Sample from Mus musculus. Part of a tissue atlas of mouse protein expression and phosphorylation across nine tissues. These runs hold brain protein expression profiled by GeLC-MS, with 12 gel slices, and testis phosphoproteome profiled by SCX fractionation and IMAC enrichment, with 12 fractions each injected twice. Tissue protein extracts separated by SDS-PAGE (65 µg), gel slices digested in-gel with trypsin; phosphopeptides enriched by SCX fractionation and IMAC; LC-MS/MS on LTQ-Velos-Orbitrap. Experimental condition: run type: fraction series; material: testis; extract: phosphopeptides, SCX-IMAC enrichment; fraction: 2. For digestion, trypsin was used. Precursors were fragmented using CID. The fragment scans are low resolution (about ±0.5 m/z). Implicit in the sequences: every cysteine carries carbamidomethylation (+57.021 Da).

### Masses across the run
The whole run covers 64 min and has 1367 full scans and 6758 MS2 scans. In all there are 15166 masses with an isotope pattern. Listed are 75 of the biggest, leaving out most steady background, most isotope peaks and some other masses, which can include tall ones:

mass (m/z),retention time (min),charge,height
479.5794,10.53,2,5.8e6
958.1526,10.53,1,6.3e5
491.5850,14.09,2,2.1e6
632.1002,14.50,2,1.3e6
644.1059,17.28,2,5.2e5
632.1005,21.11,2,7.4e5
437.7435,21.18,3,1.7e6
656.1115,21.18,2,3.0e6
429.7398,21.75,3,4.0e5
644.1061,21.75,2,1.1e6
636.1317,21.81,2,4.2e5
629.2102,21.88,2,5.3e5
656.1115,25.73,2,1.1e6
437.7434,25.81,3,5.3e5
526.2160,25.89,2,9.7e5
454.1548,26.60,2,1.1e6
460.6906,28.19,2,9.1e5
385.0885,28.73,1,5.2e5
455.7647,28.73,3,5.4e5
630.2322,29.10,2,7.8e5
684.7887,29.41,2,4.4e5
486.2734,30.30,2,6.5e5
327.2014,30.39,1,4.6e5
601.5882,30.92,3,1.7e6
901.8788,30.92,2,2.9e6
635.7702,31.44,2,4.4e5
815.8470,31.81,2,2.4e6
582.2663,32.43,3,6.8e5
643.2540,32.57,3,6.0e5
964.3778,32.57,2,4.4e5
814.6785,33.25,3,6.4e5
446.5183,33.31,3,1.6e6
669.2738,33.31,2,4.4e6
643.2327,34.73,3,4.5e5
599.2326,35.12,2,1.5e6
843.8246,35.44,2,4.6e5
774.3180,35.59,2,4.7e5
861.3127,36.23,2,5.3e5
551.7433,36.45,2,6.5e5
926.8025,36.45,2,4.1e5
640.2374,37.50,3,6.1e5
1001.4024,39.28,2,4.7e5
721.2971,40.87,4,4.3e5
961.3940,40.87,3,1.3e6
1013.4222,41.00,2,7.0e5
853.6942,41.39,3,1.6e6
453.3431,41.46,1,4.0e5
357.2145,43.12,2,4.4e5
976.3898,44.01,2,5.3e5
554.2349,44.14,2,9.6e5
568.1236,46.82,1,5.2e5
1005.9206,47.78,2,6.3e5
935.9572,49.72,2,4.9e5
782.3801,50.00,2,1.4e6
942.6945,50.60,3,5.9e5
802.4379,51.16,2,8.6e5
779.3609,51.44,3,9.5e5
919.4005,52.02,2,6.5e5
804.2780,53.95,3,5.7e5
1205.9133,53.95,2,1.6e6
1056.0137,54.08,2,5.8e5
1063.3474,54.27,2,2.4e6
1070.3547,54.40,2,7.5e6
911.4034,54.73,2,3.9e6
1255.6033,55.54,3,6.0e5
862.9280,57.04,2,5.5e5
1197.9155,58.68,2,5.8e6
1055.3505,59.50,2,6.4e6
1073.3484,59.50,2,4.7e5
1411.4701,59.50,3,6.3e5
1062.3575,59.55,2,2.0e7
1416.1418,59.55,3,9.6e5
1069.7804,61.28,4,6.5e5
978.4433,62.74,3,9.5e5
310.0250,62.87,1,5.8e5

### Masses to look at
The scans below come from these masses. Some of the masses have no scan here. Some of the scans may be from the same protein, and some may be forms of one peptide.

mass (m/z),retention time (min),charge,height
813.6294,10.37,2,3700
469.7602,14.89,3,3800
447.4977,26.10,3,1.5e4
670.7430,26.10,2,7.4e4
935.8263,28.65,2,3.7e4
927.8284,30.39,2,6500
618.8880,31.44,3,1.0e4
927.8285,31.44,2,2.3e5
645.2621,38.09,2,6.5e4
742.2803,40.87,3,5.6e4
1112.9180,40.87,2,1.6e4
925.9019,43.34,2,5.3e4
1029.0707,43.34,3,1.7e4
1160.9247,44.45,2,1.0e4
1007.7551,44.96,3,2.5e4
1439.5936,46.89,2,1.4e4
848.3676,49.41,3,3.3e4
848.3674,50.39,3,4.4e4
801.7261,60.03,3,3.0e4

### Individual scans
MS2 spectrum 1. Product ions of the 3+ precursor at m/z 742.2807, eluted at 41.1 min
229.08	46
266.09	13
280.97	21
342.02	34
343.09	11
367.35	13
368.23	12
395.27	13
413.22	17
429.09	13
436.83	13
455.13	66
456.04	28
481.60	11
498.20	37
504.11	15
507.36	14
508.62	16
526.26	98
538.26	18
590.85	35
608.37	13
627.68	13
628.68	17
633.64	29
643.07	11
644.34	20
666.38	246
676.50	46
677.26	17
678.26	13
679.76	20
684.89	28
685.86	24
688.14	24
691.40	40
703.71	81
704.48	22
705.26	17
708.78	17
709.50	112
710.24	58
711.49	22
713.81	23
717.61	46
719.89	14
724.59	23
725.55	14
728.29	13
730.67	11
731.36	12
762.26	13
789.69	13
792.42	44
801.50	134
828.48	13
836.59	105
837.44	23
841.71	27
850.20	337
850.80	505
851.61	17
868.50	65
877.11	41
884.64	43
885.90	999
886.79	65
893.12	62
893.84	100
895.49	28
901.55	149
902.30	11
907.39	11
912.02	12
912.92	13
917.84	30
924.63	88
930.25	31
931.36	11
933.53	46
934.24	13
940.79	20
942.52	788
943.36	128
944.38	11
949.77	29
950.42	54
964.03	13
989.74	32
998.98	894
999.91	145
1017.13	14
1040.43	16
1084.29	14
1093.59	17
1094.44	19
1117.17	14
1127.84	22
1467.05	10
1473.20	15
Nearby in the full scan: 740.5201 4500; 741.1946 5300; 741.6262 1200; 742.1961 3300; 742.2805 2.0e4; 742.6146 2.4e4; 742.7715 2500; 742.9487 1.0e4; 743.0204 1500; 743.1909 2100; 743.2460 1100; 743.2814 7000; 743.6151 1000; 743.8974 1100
Best candidate: DIILAPESCEGS[+79.9663]PSS[+79.9663]AHS[+79.9663]K - 0.40; DIILAPESCEGS[+79.9663]PS[+79.9663]SAHS[+79.9663]K - 0.20; DIILAPES[+79.9663]CEGSPSS[+79.9663]AHS[+79.9663]K - 0.15; DIILAPES[+79.9663]CEGSPS[+79.9663]SAHS[+79.9663]K - 0.05
The site of the modification is ambiguous.
From: Lethal(2) giant larvae protein homolog 1 (Llgl1, Q80Y17)
Ions assigned for the first candidate: y14(2+) at 850.20, y15(2+) +A at 885.90, y16(2+) +L at 942.52, y17(2+) +I at 998.98, y17(3+) at 666.38, b2 +DI at 229.08, b3 +I at 342.02, b4 +L at 455.13, b5 +A at 526.26, y12-H3PO4(2+) at 688.14, y15-H3PO4(2+) at 836.59, y17-H3PO4(2+) at 949.77, y14-H3PO4(2+) or y13(2+) at 801.50, precursor-H3PO4(3+) at 709.50, b4+i at 456.04

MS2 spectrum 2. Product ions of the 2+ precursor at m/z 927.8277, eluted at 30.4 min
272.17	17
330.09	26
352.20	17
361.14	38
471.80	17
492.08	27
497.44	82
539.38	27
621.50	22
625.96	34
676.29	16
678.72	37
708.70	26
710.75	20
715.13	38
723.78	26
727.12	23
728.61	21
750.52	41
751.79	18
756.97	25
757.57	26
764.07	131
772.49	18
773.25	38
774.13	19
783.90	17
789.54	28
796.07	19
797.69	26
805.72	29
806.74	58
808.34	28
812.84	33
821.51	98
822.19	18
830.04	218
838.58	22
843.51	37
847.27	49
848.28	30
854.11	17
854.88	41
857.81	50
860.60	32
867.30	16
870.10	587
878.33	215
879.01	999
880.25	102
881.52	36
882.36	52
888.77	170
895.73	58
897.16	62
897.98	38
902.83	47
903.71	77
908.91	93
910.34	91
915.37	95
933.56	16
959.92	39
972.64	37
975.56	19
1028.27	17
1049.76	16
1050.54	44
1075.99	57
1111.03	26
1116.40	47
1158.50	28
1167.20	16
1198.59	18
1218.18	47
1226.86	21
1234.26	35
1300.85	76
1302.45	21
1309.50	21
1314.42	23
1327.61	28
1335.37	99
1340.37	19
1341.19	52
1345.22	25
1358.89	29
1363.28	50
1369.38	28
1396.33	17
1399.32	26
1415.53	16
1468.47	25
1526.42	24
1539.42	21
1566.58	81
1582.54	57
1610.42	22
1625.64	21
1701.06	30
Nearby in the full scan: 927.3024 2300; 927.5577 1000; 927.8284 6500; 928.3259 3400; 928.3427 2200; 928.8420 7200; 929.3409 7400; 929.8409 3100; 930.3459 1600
Best candidate: VIENT[+79.9663]DGS[+79.9663]EEEMDAR - 0.99
From: Myosin-11 (Myh11, O08638)
Ions assigned: y3 +DAR at 361.14, y4 +M at 492.08, y11 at 1399.32, y13(2+) +EN at 821.51, b10 at 1234.26, y12-H3PO4 at 1415.53, b5-H3PO4 at 539.38, b14-H3PO4 at 1582.54, a11 at 1335.37, b8-H3PO4 or y14(2+) at 878.33, precursor-H3PO4(2+) at 879.01

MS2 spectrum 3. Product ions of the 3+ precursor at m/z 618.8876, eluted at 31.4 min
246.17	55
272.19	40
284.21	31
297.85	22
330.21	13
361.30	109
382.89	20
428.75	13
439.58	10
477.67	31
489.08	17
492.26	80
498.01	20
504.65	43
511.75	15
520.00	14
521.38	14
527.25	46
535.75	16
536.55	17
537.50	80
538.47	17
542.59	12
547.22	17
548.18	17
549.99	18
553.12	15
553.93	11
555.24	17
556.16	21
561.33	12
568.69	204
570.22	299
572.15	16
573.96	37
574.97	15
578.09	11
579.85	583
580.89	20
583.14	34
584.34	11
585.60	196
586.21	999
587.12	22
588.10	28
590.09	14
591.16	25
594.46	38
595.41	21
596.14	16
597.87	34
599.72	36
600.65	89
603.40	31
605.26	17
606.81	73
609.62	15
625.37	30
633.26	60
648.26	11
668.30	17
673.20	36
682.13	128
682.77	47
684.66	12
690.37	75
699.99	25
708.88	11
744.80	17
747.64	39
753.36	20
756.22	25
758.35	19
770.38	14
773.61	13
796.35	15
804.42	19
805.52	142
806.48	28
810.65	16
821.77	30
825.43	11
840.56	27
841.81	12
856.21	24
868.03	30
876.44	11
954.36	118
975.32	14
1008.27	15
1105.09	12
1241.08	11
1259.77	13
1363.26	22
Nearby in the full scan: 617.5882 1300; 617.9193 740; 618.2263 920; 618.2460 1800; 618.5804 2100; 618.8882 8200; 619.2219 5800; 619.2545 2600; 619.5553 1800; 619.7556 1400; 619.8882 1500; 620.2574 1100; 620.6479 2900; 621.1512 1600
The same neutral mass as scan 2, in a different charge state. Shared peaks include that scan's y3, y4 and y13(2+).
Best candidate: VIENT[+79.9663]DGS[+79.9663]EEEMDAR - 0.99
From: Myosin-11 (Myh11, O08638)
Ions assigned: y2 +AR at 246.17, y3 +D at 361.30, y4 +M at 492.26, y13(2+) at 821.77, b11(2+) at 682.13, b13(2+) +MD at 805.52, y5-H2O at 603.40, y10-H2O(2+) at 600.65, b10-H3PO4(2+) at 568.69, b11-H3PO4(2+) at 633.26, b11-H2O(2+) at 673.20, b13-H3PO4(2+) at 756.22, precursor-H3PO4(3+) at 586.21

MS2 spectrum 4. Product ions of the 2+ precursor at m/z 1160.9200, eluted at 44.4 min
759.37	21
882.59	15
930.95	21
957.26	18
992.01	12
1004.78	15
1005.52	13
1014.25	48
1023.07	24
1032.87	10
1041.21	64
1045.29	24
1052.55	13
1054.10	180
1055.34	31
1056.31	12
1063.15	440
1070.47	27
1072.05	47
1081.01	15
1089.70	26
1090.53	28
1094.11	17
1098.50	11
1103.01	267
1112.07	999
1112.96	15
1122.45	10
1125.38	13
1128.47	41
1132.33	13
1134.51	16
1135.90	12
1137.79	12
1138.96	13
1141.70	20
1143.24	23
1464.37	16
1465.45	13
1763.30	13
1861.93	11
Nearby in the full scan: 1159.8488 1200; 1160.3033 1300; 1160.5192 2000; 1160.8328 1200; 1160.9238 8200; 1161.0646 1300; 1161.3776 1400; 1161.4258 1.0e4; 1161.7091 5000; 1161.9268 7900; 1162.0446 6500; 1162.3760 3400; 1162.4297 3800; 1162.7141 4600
Best candidate: TGWDT[+79.9663]S[+79.9663]ESELS[+79.9663]EGELERR - 0.35; TGWDTS[+79.9663]ES[+79.9663]ELS[+79.9663]EGELERR - 0.20; TGWDT[+79.9663]SES[+79.9663]ELS[+79.9663]EGELERR - 0.15; TGWDT[+79.9663]S[+79.9663]ES[+79.9663]ELSEGELERR - 0.05
The site of the modification is ambiguous.
From: Pre-mRNA-processing factor 40 homolog B (Prpf40b, Q80W14), if the peptide is right
Ions assigned for the first candidate: y6 at 759.37, y9-H3PO4 at 1070.47, b12-H3PO4 at 1464.37, precursor-H3PO4(2+) at 1112.07, b12-H3PO4+i at 1465.45

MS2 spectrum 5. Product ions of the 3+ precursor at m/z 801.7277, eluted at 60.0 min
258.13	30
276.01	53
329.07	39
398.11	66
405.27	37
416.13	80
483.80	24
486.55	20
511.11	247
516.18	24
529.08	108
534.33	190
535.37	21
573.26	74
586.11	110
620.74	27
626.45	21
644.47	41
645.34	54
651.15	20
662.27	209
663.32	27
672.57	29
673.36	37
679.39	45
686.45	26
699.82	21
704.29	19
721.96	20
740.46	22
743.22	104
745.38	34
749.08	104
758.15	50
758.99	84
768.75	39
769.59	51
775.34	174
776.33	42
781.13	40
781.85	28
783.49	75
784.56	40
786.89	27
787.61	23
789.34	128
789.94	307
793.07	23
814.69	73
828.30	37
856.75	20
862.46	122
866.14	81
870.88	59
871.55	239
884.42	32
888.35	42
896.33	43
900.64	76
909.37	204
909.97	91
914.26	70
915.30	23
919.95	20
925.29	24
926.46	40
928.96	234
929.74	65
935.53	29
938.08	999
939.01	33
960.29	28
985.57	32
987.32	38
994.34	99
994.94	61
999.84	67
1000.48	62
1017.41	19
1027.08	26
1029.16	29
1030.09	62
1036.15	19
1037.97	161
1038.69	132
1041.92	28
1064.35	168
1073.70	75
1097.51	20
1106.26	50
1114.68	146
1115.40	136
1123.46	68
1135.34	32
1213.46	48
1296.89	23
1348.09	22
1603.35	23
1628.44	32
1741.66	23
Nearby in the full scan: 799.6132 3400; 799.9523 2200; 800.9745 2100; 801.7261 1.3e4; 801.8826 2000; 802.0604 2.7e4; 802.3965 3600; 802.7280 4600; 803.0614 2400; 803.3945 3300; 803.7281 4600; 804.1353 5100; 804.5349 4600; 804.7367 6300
Best candidate: [+43.0058]-DVASLGSQLQDTQELLQEETR - 0.75
From: Myosin-11 (Myh11, O08638), if the peptide is right
Ions assigned: y2 +TR at 276.01, y3 +E at 405.27, y4 +E at 534.33, y5 +Q at 662.27, y6 +L at 775.34, y7 +L at 888.35, y8 +E at 1017.41, y12(2+) at 745.38, y14(2+) +QL at 866.14, y15(2+) +S at 909.37, y16(2+) +G at 938.08, y17(2+) +L at 994.34, y18(2+) +S at 1037.97, y19(2+) +A at 1073.70, b3 +[+43.0058]-DVA at 329.07, b4 +S at 416.13, b5 +L at 529.08, b6 +G at 586.11, b7 +S at 673.36, b16(2+) at 871.55, b17(2+) +Q at 935.53, b20(2+) +EET at 1115.40, y4-H2O at 516.18, y16-H2O(2+) at 928.96, b4-H2O at 398.11, b5-H2O at 511.11, b9-H2O at 896.33, b16-H2O(2+) at 862.46, b19(2+) or y19-H2O(2+) at 1064.35, y4+i at 535.37, y5+i at 663.32, y6+i at 776.33

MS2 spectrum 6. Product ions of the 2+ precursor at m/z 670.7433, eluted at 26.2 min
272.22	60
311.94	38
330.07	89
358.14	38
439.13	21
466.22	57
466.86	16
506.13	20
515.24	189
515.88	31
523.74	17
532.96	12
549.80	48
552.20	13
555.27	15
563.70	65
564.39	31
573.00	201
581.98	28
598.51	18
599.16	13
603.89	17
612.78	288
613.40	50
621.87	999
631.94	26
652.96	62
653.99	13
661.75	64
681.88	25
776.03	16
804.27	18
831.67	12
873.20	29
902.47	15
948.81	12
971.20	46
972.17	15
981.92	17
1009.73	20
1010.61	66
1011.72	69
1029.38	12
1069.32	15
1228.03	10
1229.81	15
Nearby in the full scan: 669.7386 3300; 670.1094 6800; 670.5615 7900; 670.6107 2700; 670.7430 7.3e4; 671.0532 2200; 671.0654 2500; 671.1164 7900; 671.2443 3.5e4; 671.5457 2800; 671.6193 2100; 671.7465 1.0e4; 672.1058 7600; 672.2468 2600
Best candidate: GSS[+79.9663]PRGS[+79.9663]LS[+79.9663]PR - 0.98
From: Protein AF-10 (Mllt10, O54826)
Ions assigned: y2 +PR at 272.22, y3 +S[+79.9663] at 439.13, y8(2+) at 515.24, b3 +GSS[+79.9663] at 311.94, y8-H3PO4(2+) at 466.22, y8-H2O(2+) at 506.13, y9-H3PO4(2+) at 549.80, b8-H3PO4 at 804.27, b9-H3PO4 at 971.20, precursor-H3PO4(2+) at 621.87, precursor-H2O(2+) at 661.75, b9-H3PO4+i at 972.17

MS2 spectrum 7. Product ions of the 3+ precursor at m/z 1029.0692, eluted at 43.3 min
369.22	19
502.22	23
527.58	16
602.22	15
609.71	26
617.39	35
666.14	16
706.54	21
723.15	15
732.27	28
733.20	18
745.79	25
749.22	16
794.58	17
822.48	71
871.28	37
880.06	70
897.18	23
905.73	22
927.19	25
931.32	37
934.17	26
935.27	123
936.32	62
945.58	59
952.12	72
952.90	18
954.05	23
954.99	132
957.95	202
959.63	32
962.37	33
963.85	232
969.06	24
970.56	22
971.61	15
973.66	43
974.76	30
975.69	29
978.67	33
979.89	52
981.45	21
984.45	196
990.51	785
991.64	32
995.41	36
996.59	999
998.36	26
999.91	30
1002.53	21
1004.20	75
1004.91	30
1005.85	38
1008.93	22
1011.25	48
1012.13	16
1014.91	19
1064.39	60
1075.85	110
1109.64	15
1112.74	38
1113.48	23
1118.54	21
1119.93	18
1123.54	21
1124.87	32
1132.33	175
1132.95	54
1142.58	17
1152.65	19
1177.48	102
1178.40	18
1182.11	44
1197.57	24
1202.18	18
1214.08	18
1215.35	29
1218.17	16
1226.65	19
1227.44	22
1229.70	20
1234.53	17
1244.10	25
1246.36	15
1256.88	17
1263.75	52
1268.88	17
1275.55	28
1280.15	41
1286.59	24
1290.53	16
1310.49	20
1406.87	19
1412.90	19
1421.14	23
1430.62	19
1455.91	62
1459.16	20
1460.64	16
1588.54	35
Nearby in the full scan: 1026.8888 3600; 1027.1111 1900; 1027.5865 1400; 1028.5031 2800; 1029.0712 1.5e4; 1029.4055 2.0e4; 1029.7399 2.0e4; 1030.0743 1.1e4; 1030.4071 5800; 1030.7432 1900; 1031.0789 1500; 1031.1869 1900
Best candidate: TPAEQPVVIEIS[+79.9663]DES[+79.9663]TSS[+79.9663]DQDDQQAR - 0.40; TPAEQPVVIEIS[+79.9663]DEST[+79.9663]SS[+79.9663]DQDDQQAR - 0.15; TPAEQPVVIEIS[+79.9663]DES[+79.9663]TS[+79.9663]SDQDDQQAR - 0.15; TPAEQPVVIEIS[+79.9663]DESTS[+79.9663]S[+79.9663]DQDDQQAR - 0.10
The site of the modification is ambiguous.
From: Predicted gene 1140 (Gm14692, A2BH01)
Ions assigned for the first candidate: y4 at 502.22, y6 +DD at 732.27, y14(2+) at 871.28, y15(2+) +S[+79.9663] at 954.99, y16(2+) +I at 1011.25, y17(2+) +E at 1075.85, y18(2+) +I at 1132.33, b9 at 935.27, b14 at 1588.54, b25(2+) at 1455.91, y15-H3PO4(2+) at 905.73, y16-H3PO4(2+) at 962.37, b14-H3PO4(2+) at 745.79, b17-H2O(2+) or b17-NH3(2+) at 963.85, b11 or b20(2+) at 1177.48, precursor-H3PO4(3+) at 996.59, b9+i at 936.32

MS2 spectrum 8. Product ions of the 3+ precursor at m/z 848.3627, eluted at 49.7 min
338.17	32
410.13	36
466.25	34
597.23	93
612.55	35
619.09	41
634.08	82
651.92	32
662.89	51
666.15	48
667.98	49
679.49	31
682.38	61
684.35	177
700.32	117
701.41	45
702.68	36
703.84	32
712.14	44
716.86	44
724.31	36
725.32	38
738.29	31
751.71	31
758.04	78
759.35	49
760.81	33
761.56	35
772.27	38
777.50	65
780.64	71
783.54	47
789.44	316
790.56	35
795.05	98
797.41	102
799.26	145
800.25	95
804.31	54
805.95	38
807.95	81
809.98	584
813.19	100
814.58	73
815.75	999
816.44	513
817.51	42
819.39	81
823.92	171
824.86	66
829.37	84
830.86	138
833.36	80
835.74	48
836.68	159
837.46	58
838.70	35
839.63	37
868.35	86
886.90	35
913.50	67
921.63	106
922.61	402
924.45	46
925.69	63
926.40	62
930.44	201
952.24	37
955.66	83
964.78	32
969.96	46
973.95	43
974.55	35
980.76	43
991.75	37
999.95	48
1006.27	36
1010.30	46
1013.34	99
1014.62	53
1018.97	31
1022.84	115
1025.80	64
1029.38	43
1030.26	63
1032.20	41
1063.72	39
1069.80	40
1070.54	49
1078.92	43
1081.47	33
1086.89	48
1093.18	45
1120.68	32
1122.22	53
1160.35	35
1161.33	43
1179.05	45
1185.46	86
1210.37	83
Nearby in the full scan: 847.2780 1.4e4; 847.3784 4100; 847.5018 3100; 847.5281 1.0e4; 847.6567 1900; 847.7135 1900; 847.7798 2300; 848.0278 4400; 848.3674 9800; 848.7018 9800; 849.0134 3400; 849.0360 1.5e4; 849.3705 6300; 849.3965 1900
Best candidate: NGSLQSLS[+79.9663]VGSS[+79.9663]PVGSEISMQYR - 0.25; NGS[+79.9663]LQSLSVGSS[+79.9663]PVGSEISMQYR - 0.20; NGSLQS[+79.9663]LSVGSS[+79.9663]PVGSEISMQYR - 0.15; NGSLQSLS[+79.9663]VGS[+79.9663]SPVGSEISMQYR - 0.10
The site of the modification is ambiguous.
From: Protein AF-10 (Mllt10, O54826), if the peptide is right
Ions assigned for the first candidate: y2 +YR at 338.17, y3 +Q at 466.25, y4 +M at 597.23, y5 +S at 684.35, y6 +I at 797.41, y7 +E at 926.40, y8 +S at 1013.34, y9 +G at 1070.54, y11(2+) +PV at 634.08, y14(2+) +GSS[+79.9663] at 789.44, y16(2+) +S[+79.9663]V at 922.61, y18(2+) +SL at 1022.84, b7 at 700.32, b18(2+) at 930.44, b22(2+) at 1185.46, b9-H3PO4 at 868.35, b18-H2O(2+) at 921.63, precursor-H3PO4(3+) at 815.75, b7+i at 701.41

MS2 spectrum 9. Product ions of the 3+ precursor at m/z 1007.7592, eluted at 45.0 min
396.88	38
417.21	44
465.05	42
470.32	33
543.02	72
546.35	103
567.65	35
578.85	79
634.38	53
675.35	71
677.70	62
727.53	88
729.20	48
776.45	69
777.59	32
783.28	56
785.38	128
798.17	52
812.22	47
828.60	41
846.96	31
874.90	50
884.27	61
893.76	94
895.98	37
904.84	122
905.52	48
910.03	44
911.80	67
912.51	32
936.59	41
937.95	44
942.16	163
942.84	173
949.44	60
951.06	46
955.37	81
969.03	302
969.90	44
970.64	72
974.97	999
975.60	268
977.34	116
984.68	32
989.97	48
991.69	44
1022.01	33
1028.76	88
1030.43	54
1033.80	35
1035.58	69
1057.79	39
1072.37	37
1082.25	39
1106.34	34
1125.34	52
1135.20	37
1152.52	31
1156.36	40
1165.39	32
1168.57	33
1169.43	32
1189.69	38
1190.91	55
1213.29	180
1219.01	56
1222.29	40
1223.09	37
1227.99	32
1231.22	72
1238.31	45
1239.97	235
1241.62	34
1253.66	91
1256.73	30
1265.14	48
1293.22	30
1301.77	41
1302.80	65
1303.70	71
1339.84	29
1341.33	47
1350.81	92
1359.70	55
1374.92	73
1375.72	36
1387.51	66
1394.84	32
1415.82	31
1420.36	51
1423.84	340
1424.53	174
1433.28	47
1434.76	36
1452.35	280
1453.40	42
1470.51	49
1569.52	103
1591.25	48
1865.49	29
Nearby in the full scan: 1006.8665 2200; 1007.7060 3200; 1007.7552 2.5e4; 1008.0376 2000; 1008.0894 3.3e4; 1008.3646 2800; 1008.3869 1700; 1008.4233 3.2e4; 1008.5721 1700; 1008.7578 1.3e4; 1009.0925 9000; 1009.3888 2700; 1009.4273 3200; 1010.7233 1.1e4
Best candidate: ATLEQPETDEVEQVS[+79.9663]ESNS[+79.9663]IEELER - 0.70; ATLEQPETDEVEQVSES[+79.9663]NS[+79.9663]IEELER - 0.25; ATLEQPETDEVEQVS[+79.9663]ES[+79.9663]NSIEELER - 0.05
The site of the modification is ambiguous.
From: STE20-like serine/threonine-protein kinase (Slk, O54988)
Ions assigned for the first candidate: y3 +LER at 417.21, y4 +E at 546.35, y7 +S[+79.9663]IE at 955.37, y9 +SN at 1156.36, y11 +S[+79.9663]E at 1452.35, y14(2+) +EQV at 904.84, y20(2+) at 1239.97, b5 at 543.02, b11 at 1213.29, b13 +EQ at 1470.51, b14 +V at 1569.52, b14(2+) at 785.38, b16 +S[+79.9663]E at 1865.49, b17(2+) +S at 977.34, b18(2+) +N at 1033.80, b24(2+) at 1423.84, y11-H3PO4(2+) at 677.70, y20-H3PO4(2+) at 1190.91, b16-H3PO4(2+) at 884.27, b22-H3PO4(2+) at 1253.66, b24-H3PO4(2+) at 1374.92, b23-H2O(2+) or b23-NH3(2+) at 1350.81, precursor-H3PO4(3+) at 974.97

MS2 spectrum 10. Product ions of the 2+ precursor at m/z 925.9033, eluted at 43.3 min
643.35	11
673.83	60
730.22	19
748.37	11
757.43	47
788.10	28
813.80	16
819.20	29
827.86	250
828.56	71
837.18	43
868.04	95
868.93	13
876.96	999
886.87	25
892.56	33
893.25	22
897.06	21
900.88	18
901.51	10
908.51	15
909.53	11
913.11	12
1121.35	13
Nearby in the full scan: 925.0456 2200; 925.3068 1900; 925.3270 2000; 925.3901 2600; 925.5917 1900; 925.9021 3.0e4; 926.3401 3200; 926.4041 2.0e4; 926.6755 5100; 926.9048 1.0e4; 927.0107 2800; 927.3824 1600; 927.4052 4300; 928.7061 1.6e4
Best candidate: GS[+79.9663]LS[+79.9663]PRS[+79.9663]PVSNLQLR - 0.80
From: Protein AF-10 (Mllt10, O54826), if the peptide is right
Ions assigned: y11(2+) at 673.83, y12(2+) +S[+79.9663] at 757.43, precursor-H3PO4(2+) at 876.96

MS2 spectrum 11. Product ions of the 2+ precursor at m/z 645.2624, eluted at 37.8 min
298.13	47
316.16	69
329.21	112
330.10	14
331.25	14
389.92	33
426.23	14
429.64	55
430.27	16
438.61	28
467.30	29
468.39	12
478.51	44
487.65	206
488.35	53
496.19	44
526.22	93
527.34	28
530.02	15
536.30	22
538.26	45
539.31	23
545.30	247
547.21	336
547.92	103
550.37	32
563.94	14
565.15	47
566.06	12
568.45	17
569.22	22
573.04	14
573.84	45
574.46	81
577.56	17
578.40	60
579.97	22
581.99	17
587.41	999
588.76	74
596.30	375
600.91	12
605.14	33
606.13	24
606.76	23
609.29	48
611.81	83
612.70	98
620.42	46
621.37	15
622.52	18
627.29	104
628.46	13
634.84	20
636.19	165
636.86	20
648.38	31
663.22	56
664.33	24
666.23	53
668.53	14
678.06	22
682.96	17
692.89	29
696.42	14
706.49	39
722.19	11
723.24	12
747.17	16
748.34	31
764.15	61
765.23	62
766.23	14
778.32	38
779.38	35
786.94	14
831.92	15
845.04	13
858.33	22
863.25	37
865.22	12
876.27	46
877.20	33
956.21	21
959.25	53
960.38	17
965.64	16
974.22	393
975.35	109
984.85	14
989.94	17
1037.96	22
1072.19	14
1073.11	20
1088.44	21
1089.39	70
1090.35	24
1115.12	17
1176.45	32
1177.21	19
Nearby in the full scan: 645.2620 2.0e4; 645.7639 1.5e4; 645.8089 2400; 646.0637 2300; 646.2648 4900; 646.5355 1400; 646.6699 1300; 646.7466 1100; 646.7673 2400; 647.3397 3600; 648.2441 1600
Best candidate: ISDPLTS[+79.9663]S[+79.9663]PGR - 0.98
From: DNA replication licensing factor MCM2 (Mcm2, P97310)
Ions assigned: y3 +PGR at 329.21, y4 +S[+79.9663] at 496.19, y5 +S[+79.9663] at 663.22, y6 +T at 764.15, y8 +PL at 974.22, y8(2+) at 487.65, y9 +D at 1089.39, y9(2+) at 545.30, y10 +S at 1176.45, b3 +ISD at 316.16, b5 +PL at 526.22, b6 +T at 627.29, y5-H3PO4 at 565.15, y6-H3PO4 at 666.23, b3-H2O at 298.13, b6-H2O at 609.29, b7-H3PO4 at 696.42, b8-H3PO4 at 863.25, b9-H3PO4 at 960.38, precursor-H3PO4(2+) at 596.30, precursor-H2O(2+) at 636.19, b5+i at 527.34, y5-H3PO4+i at 566.06, b6+i at 628.46, y5+i at 664.33, y8+i at 975.35, y9+i at 1090.35

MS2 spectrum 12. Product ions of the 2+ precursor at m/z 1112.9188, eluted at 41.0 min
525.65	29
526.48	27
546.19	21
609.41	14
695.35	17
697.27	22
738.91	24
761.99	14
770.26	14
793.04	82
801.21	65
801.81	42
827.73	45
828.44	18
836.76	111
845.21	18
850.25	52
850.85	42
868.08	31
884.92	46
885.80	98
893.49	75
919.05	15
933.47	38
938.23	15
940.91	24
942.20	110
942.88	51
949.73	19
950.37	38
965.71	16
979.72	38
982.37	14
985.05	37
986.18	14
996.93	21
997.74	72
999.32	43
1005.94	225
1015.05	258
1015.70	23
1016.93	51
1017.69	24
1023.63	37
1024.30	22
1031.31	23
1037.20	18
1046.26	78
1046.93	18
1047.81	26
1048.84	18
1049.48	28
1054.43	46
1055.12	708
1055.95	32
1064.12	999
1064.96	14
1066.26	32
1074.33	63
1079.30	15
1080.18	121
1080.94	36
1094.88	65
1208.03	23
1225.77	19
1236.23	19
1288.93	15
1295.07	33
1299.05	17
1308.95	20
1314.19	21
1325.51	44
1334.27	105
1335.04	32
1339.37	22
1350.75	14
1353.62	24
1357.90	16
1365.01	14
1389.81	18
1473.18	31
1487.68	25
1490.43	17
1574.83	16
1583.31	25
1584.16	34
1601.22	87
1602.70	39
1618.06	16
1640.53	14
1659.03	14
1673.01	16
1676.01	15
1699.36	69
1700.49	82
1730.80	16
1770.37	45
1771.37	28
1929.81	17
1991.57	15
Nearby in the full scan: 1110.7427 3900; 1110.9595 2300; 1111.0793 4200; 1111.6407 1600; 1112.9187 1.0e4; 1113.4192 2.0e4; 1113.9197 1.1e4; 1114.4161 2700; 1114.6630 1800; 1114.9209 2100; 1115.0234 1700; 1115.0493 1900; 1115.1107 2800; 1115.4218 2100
Best candidate: DIILAPES[+79.9663]CEGS[+79.9663]PSS[+79.9663]AHSK - 0.40; DIILAPES[+79.9663]CEGS[+79.9663]PSSAHS[+79.9663]K - 0.30; DIILAPES[+79.9663]CEGS[+79.9663]PS[+79.9663]SAHSK - 0.15
The site of the modification is ambiguous.
From: Lethal(2) giant larvae protein homolog 1 (Llgl1, Q80Y17)
Ions assigned for the first candidate: y7 at 793.04, y12 at 1473.18, y14 +PE at 1699.36, y14(2+) at 850.25, y15 +A at 1770.37, y15(2+) at 885.80, y18(2+) +IIL at 1055.12, y13-H2O at 1584.16, y14-H3PO4 at 1601.22, y14-H3PO4(2+) at 801.21, y15-H3PO4(2+) at 836.76, b12-H3PO4 at 1334.27, y16(2+) or y8-H2O at 942.20, precursor-H3PO4(2+) at 1064.12, y14+i at 1700.49, y15+i at 1771.37

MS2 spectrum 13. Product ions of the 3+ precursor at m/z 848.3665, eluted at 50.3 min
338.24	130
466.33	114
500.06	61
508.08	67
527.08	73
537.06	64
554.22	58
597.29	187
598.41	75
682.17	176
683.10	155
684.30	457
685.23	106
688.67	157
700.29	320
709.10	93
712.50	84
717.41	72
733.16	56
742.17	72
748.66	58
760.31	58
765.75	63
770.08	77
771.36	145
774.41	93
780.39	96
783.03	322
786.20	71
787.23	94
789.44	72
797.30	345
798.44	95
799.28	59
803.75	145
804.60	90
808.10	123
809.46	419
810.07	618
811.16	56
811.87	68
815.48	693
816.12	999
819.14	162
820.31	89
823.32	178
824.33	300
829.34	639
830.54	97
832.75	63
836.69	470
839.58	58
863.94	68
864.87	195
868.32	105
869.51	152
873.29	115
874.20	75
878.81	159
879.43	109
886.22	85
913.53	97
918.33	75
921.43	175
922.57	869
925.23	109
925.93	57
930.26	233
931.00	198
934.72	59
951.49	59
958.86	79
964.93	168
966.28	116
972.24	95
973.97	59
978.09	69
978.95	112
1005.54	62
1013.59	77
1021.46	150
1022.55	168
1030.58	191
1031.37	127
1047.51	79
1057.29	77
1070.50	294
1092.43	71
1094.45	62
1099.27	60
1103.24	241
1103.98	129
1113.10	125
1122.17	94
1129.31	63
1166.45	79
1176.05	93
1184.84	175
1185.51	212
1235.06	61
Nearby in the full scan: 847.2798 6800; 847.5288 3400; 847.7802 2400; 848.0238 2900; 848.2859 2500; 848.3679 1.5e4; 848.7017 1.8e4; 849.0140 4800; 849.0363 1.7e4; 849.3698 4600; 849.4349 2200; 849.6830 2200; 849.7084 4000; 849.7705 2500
Best candidate: NGSLQSLSVGS[+79.9663]S[+79.9663]PVGSEISMQYR - 0.95
From: Protein AF-10 (Mllt10, O54826)
Ions assigned: y2 +YR at 338.24, y3 +Q at 466.33, y4 +M at 597.29, y5 +S at 684.30, y6 +I at 797.30, y9 +GSE at 1070.50, y14(2+) at 829.34, y15(2+) +V at 878.81, y16(2+) +S at 922.57, y17(2+) +L at 978.95, y18(2+) +S at 1022.55, b7 at 700.29, b16(2+) at 809.46, b11-H2O at 1092.43, b16-H3PO4(2+) at 760.31, b17-H2O(2+) at 864.87, b18-H2O(2+) at 921.43, b19-H2O(2+) at 964.93, b20-H2O(2+) at 1030.58, b22-H2O(2+) at 1176.05, y6-NH3 or y14-H3PO4(2+) at 780.39, precursor-H3PO4(3+) at 816.12, y4+i at 598.41, y5+i at 685.23, y6+i at 798.44

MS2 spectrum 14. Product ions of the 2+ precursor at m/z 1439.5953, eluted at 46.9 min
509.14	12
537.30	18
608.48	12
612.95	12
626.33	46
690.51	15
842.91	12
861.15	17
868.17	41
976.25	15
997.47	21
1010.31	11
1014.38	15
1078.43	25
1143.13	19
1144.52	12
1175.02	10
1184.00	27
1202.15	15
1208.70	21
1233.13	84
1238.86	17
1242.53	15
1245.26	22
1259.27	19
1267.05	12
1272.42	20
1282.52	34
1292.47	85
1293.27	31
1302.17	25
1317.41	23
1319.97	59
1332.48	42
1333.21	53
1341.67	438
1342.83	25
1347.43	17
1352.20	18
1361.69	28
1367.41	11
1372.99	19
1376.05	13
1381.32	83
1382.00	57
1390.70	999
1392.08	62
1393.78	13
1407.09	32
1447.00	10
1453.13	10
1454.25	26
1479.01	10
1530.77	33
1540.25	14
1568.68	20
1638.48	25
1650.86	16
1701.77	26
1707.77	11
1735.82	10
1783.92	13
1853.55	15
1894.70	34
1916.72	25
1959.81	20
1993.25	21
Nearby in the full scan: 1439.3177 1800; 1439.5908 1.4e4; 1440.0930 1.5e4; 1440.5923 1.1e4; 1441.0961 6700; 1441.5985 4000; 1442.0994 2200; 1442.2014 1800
Best candidate: VGASVLVPYGAES[+79.9663]S[+79.9663]EES[+79.9663]DEESKGLAK - 0.55; VGASVLVPYGAES[+79.9663]S[+79.9663]EESDEES[+79.9663]KGLAK - 0.15; VGASVLVPYGAES[+79.9663]SEES[+79.9663]DEES[+79.9663]KGLAK - 0.15
The site of the modification is ambiguous.
From: Ubiquitin carboxyl-terminal hydrolase 42 (Usp42, B2RQC2)
Ions assigned for the first candidate: y11 at 1272.42, y21(2+) at 1233.13, y24(2+) +ASV at 1361.69, b7 at 626.33, y17-H3PO4 at 1894.70, y21-H3PO4(2+) at 1184.00, y25-H2O(2+) at 1381.32, b13-H2O at 1292.47, precursor-H3PO4(2+) at 1390.70

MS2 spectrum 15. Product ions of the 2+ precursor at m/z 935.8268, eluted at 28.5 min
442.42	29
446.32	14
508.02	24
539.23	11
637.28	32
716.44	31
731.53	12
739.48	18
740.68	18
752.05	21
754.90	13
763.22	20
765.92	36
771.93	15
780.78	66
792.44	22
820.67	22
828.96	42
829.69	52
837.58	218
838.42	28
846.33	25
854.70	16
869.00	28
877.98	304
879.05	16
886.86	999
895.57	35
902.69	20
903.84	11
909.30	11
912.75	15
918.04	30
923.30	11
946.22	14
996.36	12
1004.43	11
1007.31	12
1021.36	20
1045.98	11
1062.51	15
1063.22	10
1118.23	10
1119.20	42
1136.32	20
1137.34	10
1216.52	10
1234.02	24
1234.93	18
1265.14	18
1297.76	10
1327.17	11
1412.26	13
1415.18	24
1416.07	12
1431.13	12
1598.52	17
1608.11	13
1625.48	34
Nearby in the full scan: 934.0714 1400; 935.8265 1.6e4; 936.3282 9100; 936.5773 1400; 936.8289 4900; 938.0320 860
Against scan 2, this peptide measures about 16.00 Da heavier. Shifted by that mass, divided by the ion's charge: that scan's y4 to 508.02, y11 to 1415.18, y13(2+) to 829.69.
Best candidate: VIENT[+79.9663]DGS[+79.9663]EEEM[+15.9949]DAR - 0.99
From: Myosin-11 (Myh11, O08638)
Ions assigned: y4 at 508.02, y6 +EE at 765.92, y9 +GS[+79.9663]E at 1119.20, y11 +T[+79.9663]D at 1415.18, y13(2+) +EN at 829.69, b6 at 752.05, b13 at 1625.48, y13-H3PO4(2+) at 780.78, y13-H2O(2+) at 820.67, y14-H3PO4(2+) at 837.58, b5-H3PO4 at 539.23, b8-H3PO4 at 877.98, b12-H3PO4 at 1412.26, precursor-H3PO4(2+) at 886.86, b8-H3PO4+i at 879.05, y11+i at 1416.07

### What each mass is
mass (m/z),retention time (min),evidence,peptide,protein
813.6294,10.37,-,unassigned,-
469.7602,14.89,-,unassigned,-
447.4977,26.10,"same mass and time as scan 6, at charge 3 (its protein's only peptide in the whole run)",GSS[+79.9663]PRGS[+79.9663]LS[+79.9663]PR,Mllt10 (rests on one peptide)
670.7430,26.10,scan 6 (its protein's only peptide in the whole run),GSS[+79.9663]PRGS[+79.9663]LS[+79.9663]PR,Mllt10 (rests on one peptide)
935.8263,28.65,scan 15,VIENT[+79.9663]DGS[+79.9663]EEEM[+15.9949]DAR,Myh11
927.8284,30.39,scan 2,VIENT[+79.9663]DGS[+79.9663]EEEMDAR,Myh11
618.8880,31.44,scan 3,VIENT[+79.9663]DGS[+79.9663]EEEMDAR,Myh11
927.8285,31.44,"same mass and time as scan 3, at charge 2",VIENT[+79.9663]DGS[+79.9663]EEEMDAR,Myh11
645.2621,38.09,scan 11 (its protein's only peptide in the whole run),ISDPLTS[+79.9663]S[+79.9663]PGR,Mcm2 (rests on one peptide)
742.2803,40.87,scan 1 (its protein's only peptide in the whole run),DIILAPESCEGS[+79.9663]PSS[+79.9663]AHS[+79.9663]K (site uncertain),Llgl1 (rests on one peptide)
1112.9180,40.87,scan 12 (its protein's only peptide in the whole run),DIILAPES[+79.9663]CEGS[+79.9663]PSS[+79.9663]AHSK (site uncertain),Llgl1 (rests on one peptide)
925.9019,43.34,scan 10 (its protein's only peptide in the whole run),GS[+79.9663]LS[+79.9663]PRS[+79.9663]PVSNLQLR (uncertain),"Mllt10, if the peptide is right (rests on one peptide)"
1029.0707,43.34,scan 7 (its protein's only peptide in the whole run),TPAEQPVVIEIS[+79.9663]DES[+79.9663]TSS[+79.9663]DQDDQQAR (site uncertain),Predicted gene 1140 (A2BH01) (rests on one peptide)
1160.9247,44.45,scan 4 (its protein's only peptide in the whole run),TGWDT[+79.9663]S[+79.9663]ESELS[+79.9663]EGELERR (only a guess),"Prpf40b, if the peptide is right (rests on one peptide)"
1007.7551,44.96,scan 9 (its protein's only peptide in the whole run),ATLEQPETDEVEQVS[+79.9663]ESNS[+79.9663]IEELER (site uncertain),Slk (rests on one peptide)
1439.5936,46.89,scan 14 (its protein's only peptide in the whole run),VGASVLVPYGAES[+79.9663]S[+79.9663]EES[+79.9663]DEESKGLAK (site uncertain),Usp42 (rests on one peptide)
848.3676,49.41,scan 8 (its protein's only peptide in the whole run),NGSLQSLS[+79.9663]VGSS[+79.9663]PVGSEISMQYR (only a guess),"Mllt10, if the peptide is right (rests on one peptide)"
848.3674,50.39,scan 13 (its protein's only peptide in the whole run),NGSLQSLSVGS[+79.9663]S[+79.9663]PVGSEISMQYR,Mllt10 (rests on one peptide)
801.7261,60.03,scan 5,[+43.0058]-DVASLGSQLQDTQELLQEETR (uncertain),"Myh11, if the peptide is right"

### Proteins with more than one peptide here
- Scans 6 and 13: 2 peptides of Protein AF-10 (Mllt10, O54826). These scans cover residues 525-547 and 680-690 of its 1068 residues. Scans 8 and 10 may belong here too.